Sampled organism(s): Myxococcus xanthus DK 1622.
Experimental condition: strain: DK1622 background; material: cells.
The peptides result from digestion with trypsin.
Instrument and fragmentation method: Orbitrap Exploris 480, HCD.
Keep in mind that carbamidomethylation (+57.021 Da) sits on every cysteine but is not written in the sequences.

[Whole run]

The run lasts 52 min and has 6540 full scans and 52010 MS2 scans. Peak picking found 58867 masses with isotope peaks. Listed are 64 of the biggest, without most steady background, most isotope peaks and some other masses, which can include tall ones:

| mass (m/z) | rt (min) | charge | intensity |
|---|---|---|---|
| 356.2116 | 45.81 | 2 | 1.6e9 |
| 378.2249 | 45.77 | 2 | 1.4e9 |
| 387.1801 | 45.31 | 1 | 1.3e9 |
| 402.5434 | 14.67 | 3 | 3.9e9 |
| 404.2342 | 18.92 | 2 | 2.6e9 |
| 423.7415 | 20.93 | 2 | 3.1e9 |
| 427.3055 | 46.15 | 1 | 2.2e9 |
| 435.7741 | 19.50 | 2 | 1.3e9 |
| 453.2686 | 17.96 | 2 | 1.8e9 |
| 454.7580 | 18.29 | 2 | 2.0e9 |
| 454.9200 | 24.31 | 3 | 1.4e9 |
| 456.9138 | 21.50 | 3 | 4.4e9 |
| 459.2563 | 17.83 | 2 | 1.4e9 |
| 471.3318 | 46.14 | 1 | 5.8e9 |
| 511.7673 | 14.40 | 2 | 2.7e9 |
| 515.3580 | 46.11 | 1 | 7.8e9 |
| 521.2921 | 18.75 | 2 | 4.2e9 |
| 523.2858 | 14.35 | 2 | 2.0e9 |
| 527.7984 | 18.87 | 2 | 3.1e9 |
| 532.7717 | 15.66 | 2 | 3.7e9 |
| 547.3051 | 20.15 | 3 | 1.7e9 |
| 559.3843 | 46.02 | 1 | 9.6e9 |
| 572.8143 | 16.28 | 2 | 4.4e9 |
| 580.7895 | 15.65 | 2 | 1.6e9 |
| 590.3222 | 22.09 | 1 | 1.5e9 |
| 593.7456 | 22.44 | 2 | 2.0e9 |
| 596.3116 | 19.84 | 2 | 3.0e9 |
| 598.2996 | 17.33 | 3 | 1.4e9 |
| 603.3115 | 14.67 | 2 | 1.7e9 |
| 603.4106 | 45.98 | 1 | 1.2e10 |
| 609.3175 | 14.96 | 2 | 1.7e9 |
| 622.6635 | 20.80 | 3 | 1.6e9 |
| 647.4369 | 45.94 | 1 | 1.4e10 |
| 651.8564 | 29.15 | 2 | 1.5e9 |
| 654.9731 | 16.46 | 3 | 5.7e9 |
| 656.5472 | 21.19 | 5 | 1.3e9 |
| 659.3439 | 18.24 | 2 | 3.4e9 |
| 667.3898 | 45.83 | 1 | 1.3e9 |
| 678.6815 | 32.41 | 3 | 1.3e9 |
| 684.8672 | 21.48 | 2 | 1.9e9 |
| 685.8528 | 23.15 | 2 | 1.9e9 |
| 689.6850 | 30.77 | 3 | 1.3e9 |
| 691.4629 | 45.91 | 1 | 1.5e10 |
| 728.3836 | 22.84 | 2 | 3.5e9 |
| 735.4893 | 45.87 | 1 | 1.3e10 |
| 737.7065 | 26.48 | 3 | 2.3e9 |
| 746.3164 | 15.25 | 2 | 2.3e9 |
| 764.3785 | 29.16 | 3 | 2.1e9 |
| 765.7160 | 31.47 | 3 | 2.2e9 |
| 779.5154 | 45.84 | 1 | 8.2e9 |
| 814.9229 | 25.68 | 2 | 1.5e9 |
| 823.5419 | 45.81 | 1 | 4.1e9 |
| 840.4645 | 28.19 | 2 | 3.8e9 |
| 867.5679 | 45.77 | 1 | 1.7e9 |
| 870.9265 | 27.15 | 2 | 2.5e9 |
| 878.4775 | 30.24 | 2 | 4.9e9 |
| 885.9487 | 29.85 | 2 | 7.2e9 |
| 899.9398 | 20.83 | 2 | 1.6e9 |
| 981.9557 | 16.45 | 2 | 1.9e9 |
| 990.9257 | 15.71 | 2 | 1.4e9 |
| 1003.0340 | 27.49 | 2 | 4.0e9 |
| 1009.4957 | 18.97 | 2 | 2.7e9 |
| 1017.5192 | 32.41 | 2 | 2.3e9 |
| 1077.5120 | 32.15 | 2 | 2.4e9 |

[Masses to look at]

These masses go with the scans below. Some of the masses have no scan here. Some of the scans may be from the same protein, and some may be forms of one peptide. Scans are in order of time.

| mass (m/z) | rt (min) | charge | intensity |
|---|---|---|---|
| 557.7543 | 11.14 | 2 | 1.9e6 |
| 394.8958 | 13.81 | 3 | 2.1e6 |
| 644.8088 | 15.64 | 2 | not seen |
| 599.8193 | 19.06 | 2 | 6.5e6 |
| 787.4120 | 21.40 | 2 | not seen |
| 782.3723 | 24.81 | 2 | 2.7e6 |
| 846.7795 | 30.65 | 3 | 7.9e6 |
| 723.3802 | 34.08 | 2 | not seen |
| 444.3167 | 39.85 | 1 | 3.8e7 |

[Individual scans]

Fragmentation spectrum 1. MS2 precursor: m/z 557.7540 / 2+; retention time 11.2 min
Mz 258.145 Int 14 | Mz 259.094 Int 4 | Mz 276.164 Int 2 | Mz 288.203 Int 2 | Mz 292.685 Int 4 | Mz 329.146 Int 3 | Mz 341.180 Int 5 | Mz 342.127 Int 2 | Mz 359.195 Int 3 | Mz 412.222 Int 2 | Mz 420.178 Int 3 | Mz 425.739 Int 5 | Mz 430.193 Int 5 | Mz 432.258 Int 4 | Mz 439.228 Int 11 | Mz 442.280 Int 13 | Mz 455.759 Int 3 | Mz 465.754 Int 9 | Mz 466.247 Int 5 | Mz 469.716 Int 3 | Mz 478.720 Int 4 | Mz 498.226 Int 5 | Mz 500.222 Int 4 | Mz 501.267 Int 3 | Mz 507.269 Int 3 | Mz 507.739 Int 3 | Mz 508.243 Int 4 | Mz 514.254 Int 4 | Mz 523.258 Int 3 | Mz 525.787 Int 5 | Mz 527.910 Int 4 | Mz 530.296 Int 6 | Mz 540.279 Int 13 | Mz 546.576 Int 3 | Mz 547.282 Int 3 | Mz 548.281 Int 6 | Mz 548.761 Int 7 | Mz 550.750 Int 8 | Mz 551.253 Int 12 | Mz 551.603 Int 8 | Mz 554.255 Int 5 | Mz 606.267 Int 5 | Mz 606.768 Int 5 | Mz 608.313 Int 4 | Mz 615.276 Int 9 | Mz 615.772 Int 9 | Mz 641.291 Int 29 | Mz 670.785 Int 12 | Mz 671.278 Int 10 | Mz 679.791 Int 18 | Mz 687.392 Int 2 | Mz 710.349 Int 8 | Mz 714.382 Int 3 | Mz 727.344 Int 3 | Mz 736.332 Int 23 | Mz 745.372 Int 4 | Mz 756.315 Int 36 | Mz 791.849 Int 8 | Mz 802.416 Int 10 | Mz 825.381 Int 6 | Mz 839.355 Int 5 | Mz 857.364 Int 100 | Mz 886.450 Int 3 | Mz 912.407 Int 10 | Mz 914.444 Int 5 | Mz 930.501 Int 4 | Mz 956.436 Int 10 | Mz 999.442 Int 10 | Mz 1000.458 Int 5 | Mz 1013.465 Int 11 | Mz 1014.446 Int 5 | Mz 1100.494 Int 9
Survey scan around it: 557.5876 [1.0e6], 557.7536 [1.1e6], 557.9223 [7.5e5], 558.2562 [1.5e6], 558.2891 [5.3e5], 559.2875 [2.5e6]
Top candidate: TGVTDSDYTR
Confidence in the match: 0.99
Source protein: DNA/RNA non-specific endonuclease (MXAN_5693, Q1D0J2)
Fragment annotation: 258.145 (b3); 276.164 (y2); 341.180 (b4-H2O); 359.195 (b4); 420.178 (y7-H2O^2); 439.228 (y3); 469.716 (y8-H2O^2); 478.720 (y8^2); 498.226 (y9-H2O^2); 554.255 (y4); 641.291 (y5); 756.315 (y6); 839.355 (b8); 857.364 (y7); 956.436 (y8); 1013.465 (y9)
Probably mixed in: AQIEETSSDYDREK (3+), giving 432.258 (y3); 547.282 (y4); 710.349 (y5); 912.407 (y7); 999.442 (y8)

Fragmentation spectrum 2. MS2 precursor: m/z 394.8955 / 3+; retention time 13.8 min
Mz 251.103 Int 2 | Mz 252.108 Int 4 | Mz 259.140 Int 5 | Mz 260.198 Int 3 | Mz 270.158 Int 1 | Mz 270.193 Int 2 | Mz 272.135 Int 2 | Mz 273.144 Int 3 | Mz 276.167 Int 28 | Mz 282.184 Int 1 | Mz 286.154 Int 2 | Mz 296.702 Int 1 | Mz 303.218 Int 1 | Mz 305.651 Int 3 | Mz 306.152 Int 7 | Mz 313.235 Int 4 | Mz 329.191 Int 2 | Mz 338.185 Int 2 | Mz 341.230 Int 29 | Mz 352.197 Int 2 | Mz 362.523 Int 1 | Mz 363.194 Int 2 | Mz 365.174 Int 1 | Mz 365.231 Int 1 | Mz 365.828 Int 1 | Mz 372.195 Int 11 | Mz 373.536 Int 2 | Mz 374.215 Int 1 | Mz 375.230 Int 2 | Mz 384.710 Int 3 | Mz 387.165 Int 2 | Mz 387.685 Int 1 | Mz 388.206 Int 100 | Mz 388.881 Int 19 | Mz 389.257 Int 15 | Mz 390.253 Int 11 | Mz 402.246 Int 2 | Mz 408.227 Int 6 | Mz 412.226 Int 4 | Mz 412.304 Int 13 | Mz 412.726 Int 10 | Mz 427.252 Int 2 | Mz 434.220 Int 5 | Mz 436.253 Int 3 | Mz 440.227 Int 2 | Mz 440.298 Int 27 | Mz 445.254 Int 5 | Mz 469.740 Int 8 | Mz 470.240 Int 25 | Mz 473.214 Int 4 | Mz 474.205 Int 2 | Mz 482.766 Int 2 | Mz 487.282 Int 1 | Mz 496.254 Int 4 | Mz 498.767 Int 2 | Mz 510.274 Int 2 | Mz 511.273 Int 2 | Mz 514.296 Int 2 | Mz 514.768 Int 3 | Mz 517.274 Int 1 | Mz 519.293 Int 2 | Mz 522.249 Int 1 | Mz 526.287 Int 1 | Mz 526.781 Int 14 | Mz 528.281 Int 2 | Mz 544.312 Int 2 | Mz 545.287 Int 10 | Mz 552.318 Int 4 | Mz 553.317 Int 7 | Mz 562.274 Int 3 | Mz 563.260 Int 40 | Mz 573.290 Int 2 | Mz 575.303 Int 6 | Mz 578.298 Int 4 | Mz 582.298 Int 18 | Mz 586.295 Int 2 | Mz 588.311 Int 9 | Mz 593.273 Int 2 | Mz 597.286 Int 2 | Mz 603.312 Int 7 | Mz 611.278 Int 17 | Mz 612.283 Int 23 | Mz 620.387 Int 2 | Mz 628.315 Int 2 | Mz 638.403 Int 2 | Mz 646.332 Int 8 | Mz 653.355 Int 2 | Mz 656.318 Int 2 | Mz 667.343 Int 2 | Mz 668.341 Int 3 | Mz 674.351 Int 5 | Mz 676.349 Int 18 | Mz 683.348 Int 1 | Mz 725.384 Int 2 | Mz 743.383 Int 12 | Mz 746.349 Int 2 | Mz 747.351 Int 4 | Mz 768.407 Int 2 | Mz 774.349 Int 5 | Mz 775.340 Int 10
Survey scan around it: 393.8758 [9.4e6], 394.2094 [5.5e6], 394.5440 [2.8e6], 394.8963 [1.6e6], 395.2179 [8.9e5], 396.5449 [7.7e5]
Top candidate: RIAVPTHNFK
Confidence in the match: 0.65
Other possibilities: RLAVPTHNFK [0.30]
Source protein: DNA/RNA non-specific endonuclease (MXAN_5693, Q1D0J2)
Fragment annotation under the best match: 270.193 (b2); 273.144 (y4^2); 313.235 (a3); 341.230 (b3); 363.194 (y6-H2O^2); 372.195 (y6^2); 408.227 (y3); 412.304 (a4); 412.726 (y7-H2O^2); 436.253 (b8-H2O^2); 440.298 (b4); 445.254 (b8^2); 510.274 (b9-NH3^2); 545.287 (y4); 620.387 (b6-H2O); 628.315 (y5-H2O); 638.403 (b6); 646.332 (y5); 725.384 (y6-H2O); 743.383 (y6)

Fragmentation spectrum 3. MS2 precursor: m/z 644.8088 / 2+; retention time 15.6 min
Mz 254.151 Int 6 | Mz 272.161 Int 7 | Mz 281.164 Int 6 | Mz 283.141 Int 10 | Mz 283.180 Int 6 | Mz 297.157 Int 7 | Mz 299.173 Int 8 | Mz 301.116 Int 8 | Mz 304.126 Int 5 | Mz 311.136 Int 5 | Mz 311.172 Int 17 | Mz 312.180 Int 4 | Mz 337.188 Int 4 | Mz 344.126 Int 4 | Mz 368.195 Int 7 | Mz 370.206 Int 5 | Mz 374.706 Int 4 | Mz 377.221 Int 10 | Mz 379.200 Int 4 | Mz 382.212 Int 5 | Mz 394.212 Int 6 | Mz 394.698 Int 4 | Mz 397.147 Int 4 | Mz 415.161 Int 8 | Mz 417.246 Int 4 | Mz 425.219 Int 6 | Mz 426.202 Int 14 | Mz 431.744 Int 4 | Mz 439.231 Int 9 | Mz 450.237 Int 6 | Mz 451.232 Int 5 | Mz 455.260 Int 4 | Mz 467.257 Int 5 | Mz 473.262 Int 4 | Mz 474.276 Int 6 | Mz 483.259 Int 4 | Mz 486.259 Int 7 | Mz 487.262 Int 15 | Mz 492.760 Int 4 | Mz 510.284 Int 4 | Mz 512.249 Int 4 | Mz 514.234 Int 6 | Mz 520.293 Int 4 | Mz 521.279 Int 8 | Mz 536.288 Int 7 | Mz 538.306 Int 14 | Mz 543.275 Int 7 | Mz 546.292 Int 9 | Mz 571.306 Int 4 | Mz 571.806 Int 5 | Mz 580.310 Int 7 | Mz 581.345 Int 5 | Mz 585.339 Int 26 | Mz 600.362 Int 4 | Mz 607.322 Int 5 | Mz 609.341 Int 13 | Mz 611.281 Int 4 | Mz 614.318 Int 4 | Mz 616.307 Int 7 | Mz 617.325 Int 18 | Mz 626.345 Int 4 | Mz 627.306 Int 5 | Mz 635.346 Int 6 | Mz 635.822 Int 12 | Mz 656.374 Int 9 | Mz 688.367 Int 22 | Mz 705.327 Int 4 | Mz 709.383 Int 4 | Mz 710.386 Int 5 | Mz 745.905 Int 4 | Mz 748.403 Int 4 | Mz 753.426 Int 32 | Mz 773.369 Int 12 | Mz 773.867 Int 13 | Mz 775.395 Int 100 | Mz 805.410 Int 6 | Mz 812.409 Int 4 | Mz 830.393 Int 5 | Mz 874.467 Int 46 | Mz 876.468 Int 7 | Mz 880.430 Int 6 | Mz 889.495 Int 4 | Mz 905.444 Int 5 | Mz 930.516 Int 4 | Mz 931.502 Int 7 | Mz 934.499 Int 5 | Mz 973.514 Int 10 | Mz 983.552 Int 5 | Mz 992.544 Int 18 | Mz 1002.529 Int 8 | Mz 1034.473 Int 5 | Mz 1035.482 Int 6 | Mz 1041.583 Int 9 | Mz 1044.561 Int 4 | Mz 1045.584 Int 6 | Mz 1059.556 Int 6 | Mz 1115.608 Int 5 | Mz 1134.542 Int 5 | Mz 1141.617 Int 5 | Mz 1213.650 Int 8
Top candidate: GGN[Deamidated]GQVSAAELER
Confidence in the match: 0.95
Source protein: DNA/RNA non-specific endonuclease (MXAN_5693, Q1D0J2)
Fragment annotation: 301.116 (internal N[Deamidated]GQ); 379.200 (y7-H2O^2); 397.147 (b5-H2O); 415.161 (b5); 417.246 (y3); 492.760 (y9-H2O^2); 514.234 (b6); 521.279 (y10-H2O^2); 546.292 (y4); 616.307 (y12^2); 617.325 (y5); 688.367 (y6); 775.395 (y7); 874.467 (y8); 1002.529 (y9); 1059.556 (y10)

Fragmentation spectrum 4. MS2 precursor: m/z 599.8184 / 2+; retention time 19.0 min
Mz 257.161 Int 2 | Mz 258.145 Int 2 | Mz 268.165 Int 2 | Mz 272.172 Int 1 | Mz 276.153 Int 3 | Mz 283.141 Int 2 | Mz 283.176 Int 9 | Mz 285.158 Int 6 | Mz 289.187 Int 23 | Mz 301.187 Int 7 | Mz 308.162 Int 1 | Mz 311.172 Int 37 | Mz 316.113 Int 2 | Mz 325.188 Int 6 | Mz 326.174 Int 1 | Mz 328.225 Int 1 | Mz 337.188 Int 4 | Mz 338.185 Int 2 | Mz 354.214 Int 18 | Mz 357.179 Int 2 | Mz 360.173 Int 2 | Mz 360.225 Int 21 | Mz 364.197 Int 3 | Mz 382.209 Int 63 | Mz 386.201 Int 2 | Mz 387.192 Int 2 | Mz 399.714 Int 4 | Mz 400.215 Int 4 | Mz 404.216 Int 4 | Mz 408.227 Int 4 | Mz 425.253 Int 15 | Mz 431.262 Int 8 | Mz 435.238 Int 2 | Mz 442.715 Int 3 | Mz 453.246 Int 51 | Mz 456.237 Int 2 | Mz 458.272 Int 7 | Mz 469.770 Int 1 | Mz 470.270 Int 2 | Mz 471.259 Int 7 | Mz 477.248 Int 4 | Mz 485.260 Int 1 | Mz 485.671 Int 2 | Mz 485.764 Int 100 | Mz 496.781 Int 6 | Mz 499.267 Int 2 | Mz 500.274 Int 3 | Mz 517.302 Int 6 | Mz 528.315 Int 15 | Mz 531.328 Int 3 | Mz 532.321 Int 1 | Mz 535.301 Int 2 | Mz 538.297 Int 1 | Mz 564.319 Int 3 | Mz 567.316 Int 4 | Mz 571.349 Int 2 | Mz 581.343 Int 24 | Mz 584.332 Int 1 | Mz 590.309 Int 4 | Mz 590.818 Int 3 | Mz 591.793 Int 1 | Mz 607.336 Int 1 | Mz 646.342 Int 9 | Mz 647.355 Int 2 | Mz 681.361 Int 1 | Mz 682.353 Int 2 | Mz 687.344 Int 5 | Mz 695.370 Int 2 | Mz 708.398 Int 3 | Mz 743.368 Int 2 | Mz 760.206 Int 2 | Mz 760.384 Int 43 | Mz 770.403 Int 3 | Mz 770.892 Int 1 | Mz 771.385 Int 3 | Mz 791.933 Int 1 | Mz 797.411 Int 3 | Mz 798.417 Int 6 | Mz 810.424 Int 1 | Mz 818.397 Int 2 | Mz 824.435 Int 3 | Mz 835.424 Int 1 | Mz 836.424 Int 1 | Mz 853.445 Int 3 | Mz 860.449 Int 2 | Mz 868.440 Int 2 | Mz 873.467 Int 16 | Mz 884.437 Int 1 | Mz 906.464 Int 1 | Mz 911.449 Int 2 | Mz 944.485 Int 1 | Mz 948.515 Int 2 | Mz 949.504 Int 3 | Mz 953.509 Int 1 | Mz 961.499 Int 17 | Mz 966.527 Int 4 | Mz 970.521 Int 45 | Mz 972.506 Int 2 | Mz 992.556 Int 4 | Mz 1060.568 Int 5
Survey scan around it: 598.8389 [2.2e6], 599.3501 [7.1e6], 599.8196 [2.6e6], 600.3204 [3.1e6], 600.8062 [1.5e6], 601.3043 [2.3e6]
Top candidate: EVPINELQEK
Confidence in the match: 0.99
Source protein: DNA/RNA non-specific endonuclease (MXAN_5693, Q1D0J2)
Fragment annotation: 258.145 (y2-H2O); 276.153 (y2); 308.162 (b3-H2O); 325.188 (internal PIN); 326.174 (b3); 357.179 (internal INE); 386.201 (y3-H2O); 387.192 (y3-NH3); 404.216 (y3); 477.248 (y8-NH3^2); 485.764 (y8^2); 500.274 (y4-NH3); 517.302 (y4); 535.301 (y9^2); 567.316 (internal PINEL); 590.818 (precursor-H2O^2); 646.342 (y5); 682.353 (b6); 695.370 (internal PINELQ); 743.368 (y6-NH3); 760.384 (y6); 873.467 (y7); 906.464 (b8-NH3); 953.509 (y8-NH3); 970.521 (y8)

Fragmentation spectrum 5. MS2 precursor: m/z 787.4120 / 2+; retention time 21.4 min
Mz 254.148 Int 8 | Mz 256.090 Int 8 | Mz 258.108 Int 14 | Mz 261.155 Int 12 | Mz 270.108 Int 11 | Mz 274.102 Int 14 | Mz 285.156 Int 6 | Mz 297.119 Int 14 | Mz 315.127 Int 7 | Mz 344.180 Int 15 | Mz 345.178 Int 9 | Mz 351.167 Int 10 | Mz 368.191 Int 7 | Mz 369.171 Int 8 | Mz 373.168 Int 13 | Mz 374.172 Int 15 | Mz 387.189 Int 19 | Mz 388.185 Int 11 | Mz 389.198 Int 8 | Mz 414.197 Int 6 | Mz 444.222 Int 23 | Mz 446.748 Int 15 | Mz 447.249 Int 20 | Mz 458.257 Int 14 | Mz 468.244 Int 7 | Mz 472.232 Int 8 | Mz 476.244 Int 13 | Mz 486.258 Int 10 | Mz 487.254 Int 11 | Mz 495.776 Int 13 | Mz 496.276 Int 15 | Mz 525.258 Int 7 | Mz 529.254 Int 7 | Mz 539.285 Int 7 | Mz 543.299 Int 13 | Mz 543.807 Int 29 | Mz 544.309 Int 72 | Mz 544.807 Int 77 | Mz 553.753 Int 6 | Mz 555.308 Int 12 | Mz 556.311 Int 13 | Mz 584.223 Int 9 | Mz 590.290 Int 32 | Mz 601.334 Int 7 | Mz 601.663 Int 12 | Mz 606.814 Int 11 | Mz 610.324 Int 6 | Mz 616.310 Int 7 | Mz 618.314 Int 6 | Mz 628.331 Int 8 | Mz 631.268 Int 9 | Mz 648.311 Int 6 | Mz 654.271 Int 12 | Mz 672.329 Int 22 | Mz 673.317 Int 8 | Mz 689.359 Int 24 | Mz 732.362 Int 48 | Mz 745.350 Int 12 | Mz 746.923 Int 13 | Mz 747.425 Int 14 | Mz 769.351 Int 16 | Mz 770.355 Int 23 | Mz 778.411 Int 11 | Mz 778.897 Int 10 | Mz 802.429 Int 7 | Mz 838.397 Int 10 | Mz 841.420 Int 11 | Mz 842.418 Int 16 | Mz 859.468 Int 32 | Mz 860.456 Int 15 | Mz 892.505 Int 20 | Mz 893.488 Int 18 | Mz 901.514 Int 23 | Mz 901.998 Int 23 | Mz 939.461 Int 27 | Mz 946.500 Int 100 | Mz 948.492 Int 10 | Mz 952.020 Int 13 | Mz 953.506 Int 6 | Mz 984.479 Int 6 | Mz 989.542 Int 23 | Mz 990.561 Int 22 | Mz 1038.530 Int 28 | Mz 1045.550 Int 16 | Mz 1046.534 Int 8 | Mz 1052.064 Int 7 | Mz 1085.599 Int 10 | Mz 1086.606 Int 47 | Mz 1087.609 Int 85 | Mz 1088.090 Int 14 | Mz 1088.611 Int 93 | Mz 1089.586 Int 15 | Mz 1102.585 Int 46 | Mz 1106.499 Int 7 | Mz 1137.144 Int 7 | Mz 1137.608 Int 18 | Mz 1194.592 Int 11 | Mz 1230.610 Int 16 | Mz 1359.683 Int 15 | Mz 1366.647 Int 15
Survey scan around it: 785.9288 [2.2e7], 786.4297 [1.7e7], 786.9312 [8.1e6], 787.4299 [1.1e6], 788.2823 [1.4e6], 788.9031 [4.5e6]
Top candidate: TLEQGVSGLVNSQGGK
Confidence in the match: 0.99
Source protein: DNA/RNA non-specific endonuclease (MXAN_5693, Q1D0J2)
Fragment annotation: 261.155 (y3); 285.156 (internal QGV); 297.119 (internal EQG-H2O); 315.127 (internal EQG); 344.180 (b3); 414.197 (internal EQGV); 472.232 (b4); 476.244 (y5); 529.254 (b5); 590.290 (y6); 606.814 (y13-H2O^2); 610.324 (b6-H2O); 628.331 (b6); 672.329 (y7-NH3); 689.359 (y7); 778.411 (precursor-H2O^2); 778.897 (precursor-NH3^2); 802.429 (y8); 859.468 (y9); 946.500 (y10); 1045.550 (y11); 1102.585 (y12); 1359.683 (y14)

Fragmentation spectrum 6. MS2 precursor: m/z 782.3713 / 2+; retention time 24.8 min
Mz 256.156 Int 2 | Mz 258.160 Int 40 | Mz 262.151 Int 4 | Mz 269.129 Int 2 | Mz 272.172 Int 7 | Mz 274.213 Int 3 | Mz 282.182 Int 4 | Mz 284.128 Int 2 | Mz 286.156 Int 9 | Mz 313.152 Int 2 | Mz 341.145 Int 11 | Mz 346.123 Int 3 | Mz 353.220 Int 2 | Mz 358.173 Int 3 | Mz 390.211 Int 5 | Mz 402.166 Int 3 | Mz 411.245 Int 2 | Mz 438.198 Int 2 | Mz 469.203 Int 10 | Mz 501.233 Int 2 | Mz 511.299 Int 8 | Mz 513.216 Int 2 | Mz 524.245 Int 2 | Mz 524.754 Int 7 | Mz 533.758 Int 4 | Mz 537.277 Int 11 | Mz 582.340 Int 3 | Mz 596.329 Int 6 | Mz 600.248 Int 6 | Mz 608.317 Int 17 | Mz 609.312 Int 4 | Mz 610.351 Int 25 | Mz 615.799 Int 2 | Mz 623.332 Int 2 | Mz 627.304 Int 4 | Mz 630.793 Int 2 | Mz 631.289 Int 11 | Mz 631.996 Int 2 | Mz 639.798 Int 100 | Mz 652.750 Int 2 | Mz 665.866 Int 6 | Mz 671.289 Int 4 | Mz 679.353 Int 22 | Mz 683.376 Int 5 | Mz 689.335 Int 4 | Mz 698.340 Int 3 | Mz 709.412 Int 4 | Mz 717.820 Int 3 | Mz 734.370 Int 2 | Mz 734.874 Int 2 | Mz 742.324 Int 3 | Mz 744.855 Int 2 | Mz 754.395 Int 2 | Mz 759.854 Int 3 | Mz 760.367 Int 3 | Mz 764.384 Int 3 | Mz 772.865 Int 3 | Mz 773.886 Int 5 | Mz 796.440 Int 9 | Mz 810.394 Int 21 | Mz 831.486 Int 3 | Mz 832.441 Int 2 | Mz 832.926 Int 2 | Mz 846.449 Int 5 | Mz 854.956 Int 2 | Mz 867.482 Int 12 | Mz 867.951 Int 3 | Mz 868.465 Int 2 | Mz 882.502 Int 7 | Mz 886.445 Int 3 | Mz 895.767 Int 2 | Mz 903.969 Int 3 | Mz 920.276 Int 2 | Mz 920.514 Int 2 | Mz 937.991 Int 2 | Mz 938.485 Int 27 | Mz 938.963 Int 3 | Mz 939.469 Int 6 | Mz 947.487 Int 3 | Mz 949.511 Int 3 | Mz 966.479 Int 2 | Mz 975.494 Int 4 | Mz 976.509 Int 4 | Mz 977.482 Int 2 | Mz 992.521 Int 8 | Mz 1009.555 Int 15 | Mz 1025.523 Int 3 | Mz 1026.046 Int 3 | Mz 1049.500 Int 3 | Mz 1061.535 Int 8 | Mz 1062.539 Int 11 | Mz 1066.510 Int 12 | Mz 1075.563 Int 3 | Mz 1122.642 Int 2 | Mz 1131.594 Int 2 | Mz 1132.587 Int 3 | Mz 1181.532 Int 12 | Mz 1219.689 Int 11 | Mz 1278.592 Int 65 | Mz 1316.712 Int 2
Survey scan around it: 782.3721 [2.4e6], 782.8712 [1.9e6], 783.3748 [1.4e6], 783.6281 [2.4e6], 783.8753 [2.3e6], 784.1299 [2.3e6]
Top candidate: WVPDQQMAAFQSR
Confidence in the match: 0.99
Source protein: DNA/RNA non-specific endonuclease (MXAN_5693, Q1D0J2)
Fragment annotation: 258.160 (a2); 262.151 (y2); 286.156 (b2); 341.145 (internal PDQ); 390.211 (y3); 469.203 (internal PDQQ); 524.754 (y9-H2O^2); 533.758 (y9^2); 537.277 (y4); 600.248 (internal PDQQM); 608.317 (y5); 630.793 (y11-H2O^2); 631.289 (y11-NH3^2); 639.798 (y11^2); 679.353 (y6); 689.335 (y12^2); 810.394 (y7); 1066.510 (y9); 1181.532 (y10); 1278.592 (y11)

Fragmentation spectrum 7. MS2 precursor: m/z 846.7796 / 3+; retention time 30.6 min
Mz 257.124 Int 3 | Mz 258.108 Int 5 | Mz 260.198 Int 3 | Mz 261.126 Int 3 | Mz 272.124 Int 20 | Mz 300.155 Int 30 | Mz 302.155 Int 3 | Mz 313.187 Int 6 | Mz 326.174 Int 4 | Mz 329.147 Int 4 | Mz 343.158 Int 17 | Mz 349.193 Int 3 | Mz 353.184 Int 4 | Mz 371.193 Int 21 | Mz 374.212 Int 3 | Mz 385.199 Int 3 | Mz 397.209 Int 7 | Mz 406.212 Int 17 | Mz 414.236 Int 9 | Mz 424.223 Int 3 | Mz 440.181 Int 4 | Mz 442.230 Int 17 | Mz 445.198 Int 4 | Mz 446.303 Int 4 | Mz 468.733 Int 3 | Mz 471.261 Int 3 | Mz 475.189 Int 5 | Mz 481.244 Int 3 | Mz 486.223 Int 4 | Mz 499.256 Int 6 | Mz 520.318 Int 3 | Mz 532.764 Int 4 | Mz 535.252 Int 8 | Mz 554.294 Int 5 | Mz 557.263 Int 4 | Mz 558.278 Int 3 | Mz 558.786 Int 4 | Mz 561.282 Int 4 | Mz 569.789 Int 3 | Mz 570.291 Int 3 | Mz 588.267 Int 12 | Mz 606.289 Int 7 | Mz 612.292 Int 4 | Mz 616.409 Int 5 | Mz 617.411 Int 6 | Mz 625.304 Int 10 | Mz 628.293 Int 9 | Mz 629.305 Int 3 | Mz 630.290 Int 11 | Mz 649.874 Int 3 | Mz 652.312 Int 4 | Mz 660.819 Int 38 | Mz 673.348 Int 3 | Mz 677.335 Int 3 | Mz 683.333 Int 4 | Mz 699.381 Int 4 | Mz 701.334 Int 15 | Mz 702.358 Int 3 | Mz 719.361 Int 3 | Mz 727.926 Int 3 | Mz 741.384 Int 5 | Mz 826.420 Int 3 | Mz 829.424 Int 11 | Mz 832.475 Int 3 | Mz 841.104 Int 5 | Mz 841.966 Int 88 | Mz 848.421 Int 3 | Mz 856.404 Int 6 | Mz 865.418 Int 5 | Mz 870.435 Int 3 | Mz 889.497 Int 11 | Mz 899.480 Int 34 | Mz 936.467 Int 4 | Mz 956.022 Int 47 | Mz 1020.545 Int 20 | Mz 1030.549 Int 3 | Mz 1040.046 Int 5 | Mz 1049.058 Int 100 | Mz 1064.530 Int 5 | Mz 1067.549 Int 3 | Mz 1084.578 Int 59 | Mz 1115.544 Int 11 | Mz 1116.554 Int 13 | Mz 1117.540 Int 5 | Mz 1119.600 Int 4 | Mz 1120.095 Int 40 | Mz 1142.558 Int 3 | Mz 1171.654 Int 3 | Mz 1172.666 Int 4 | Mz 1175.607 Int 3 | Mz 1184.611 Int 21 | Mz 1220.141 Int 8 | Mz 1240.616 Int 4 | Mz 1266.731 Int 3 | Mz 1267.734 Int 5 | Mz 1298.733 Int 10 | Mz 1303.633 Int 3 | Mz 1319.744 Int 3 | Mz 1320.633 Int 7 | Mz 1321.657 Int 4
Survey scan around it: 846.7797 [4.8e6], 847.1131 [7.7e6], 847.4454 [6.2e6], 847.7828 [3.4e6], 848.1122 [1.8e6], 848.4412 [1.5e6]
Top candidate: VAEAAGELDPMRPAGALGSEGLSLVK
Confidence in the match: 0.99
Source protein: DNA/RNA non-specific endonuclease (MXAN_5693, Q1D0J2)
Fragment annotation: 258.108 (internal AGE); 272.124 (internal AEA); 300.155 (b3); 313.187 (internal AGAL); 326.174 (internal LDP); 329.147 (internal EAAG); 353.184 (b4-H2O); 371.193 (b4); 414.236 (a5); 424.223 (b5-H2O); 442.230 (b5); 446.303 (y4); 481.244 (b6-H2O); 499.256 (b6); 612.292 (b12-NH3^2); 616.409 (y6); 628.293 (b7); 649.874 (y14^2); 660.819 (b13-NH3^2); 727.926 (y15^2); 741.384 (b8); 832.475 (y8); 841.104 (precursor-NH3^3); 841.966 (y17^2); 856.404 (b9); 889.497 (y9); 899.480 (y18^2); 956.022 (y19^2); 1020.545 (y20^2); 1040.046 (y21-H2O^2); 1049.058 (y21^2); 1084.578 (y22^2); 1120.095 (y23^2); 1175.607 (y24-H2O^2); 1184.611 (y24^2); 1220.141 (y25^2); 1240.616 (b12); 1298.733 (y14); 1320.633 (b13-NH3)

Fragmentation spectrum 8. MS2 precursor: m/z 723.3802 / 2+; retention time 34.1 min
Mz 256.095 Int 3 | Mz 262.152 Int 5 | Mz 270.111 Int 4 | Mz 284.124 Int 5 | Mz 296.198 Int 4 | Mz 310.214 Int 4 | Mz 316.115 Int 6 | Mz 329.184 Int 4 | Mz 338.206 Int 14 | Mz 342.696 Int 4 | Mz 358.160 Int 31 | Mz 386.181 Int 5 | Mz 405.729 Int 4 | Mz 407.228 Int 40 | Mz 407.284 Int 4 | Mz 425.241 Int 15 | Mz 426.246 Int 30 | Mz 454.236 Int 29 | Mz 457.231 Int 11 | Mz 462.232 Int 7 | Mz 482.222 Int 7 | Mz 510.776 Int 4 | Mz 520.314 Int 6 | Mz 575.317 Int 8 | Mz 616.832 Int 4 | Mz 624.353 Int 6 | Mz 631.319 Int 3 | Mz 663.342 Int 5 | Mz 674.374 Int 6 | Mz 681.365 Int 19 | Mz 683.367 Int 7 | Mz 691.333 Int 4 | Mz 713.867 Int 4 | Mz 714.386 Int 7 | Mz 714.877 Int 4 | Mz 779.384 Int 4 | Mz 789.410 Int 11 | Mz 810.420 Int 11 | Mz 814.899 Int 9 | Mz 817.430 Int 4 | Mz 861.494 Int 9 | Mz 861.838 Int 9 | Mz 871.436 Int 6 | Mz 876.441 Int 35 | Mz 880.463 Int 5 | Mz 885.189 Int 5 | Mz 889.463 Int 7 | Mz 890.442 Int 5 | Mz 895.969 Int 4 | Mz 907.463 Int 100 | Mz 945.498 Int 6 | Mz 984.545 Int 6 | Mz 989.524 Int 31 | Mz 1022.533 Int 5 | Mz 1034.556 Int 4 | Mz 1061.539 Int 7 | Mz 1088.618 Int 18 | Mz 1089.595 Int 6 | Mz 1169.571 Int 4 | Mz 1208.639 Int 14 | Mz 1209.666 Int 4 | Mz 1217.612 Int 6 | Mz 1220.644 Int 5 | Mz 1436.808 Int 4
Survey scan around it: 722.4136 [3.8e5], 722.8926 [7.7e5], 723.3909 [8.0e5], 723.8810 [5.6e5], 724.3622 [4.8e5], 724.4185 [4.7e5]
Top candidate: DLEVLSDVIAESR
Confidence in the match: 0.99
Source protein: Peptidyl-dipeptidase A (MXAN_3581, Q1D6F2)
Fragment annotation: 262.152 (y2); 329.184 (y6-NH3^2); 358.160 (b3); 457.231 (b4); 462.232 (y4); 575.317 (y5); 674.374 (y6); 714.386 (precursor-H2O^2); 714.877 (precursor-NH3^2); 789.410 (y7); 871.436 (b8); 876.441 (y8); 989.524 (y9)

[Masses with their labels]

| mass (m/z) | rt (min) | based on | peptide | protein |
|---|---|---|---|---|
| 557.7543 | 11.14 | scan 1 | TGVTDSDYTR | DNA/RNA non-specific endonuclease (Q1D0J2) |
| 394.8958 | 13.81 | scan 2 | RIAVPTHNFK (I or L uncertain) | DNA/RNA non-specific endonuclease (Q1D0J2) |
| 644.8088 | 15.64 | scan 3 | GGN[Deamidated]GQVSAAELER | DNA/RNA non-specific endonuclease (Q1D0J2) |
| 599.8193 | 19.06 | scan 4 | EVPINELQEK | DNA/RNA non-specific endonuclease (Q1D0J2) |
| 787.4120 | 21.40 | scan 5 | TLEQGVSGLVNSQGGK | DNA/RNA non-specific endonuclease (Q1D0J2) |
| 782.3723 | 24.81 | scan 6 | WVPDQQMAAFQSR | DNA/RNA non-specific endonuclease (Q1D0J2) |
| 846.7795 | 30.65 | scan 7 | VAEAAGELDPMRPAGALGSEGLSLVK | DNA/RNA non-specific endonuclease (Q1D0J2) |
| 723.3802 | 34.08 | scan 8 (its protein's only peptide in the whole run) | DLEVLSDVIAESR | Peptidyl-dipeptidase A (Q1D6F2) (rests on one peptide) |
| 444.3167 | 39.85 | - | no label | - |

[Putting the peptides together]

- Scans 1, 2, 3, 4, 5, 6 and 7: 7 peptides of DNA/RNA non-specific endonuclease (MXAN_5693, Q1D0J2). These scans cover residues 65-74, 99-111, 196-234, 283-292, 335-350 and 381-390 of its 483 residues.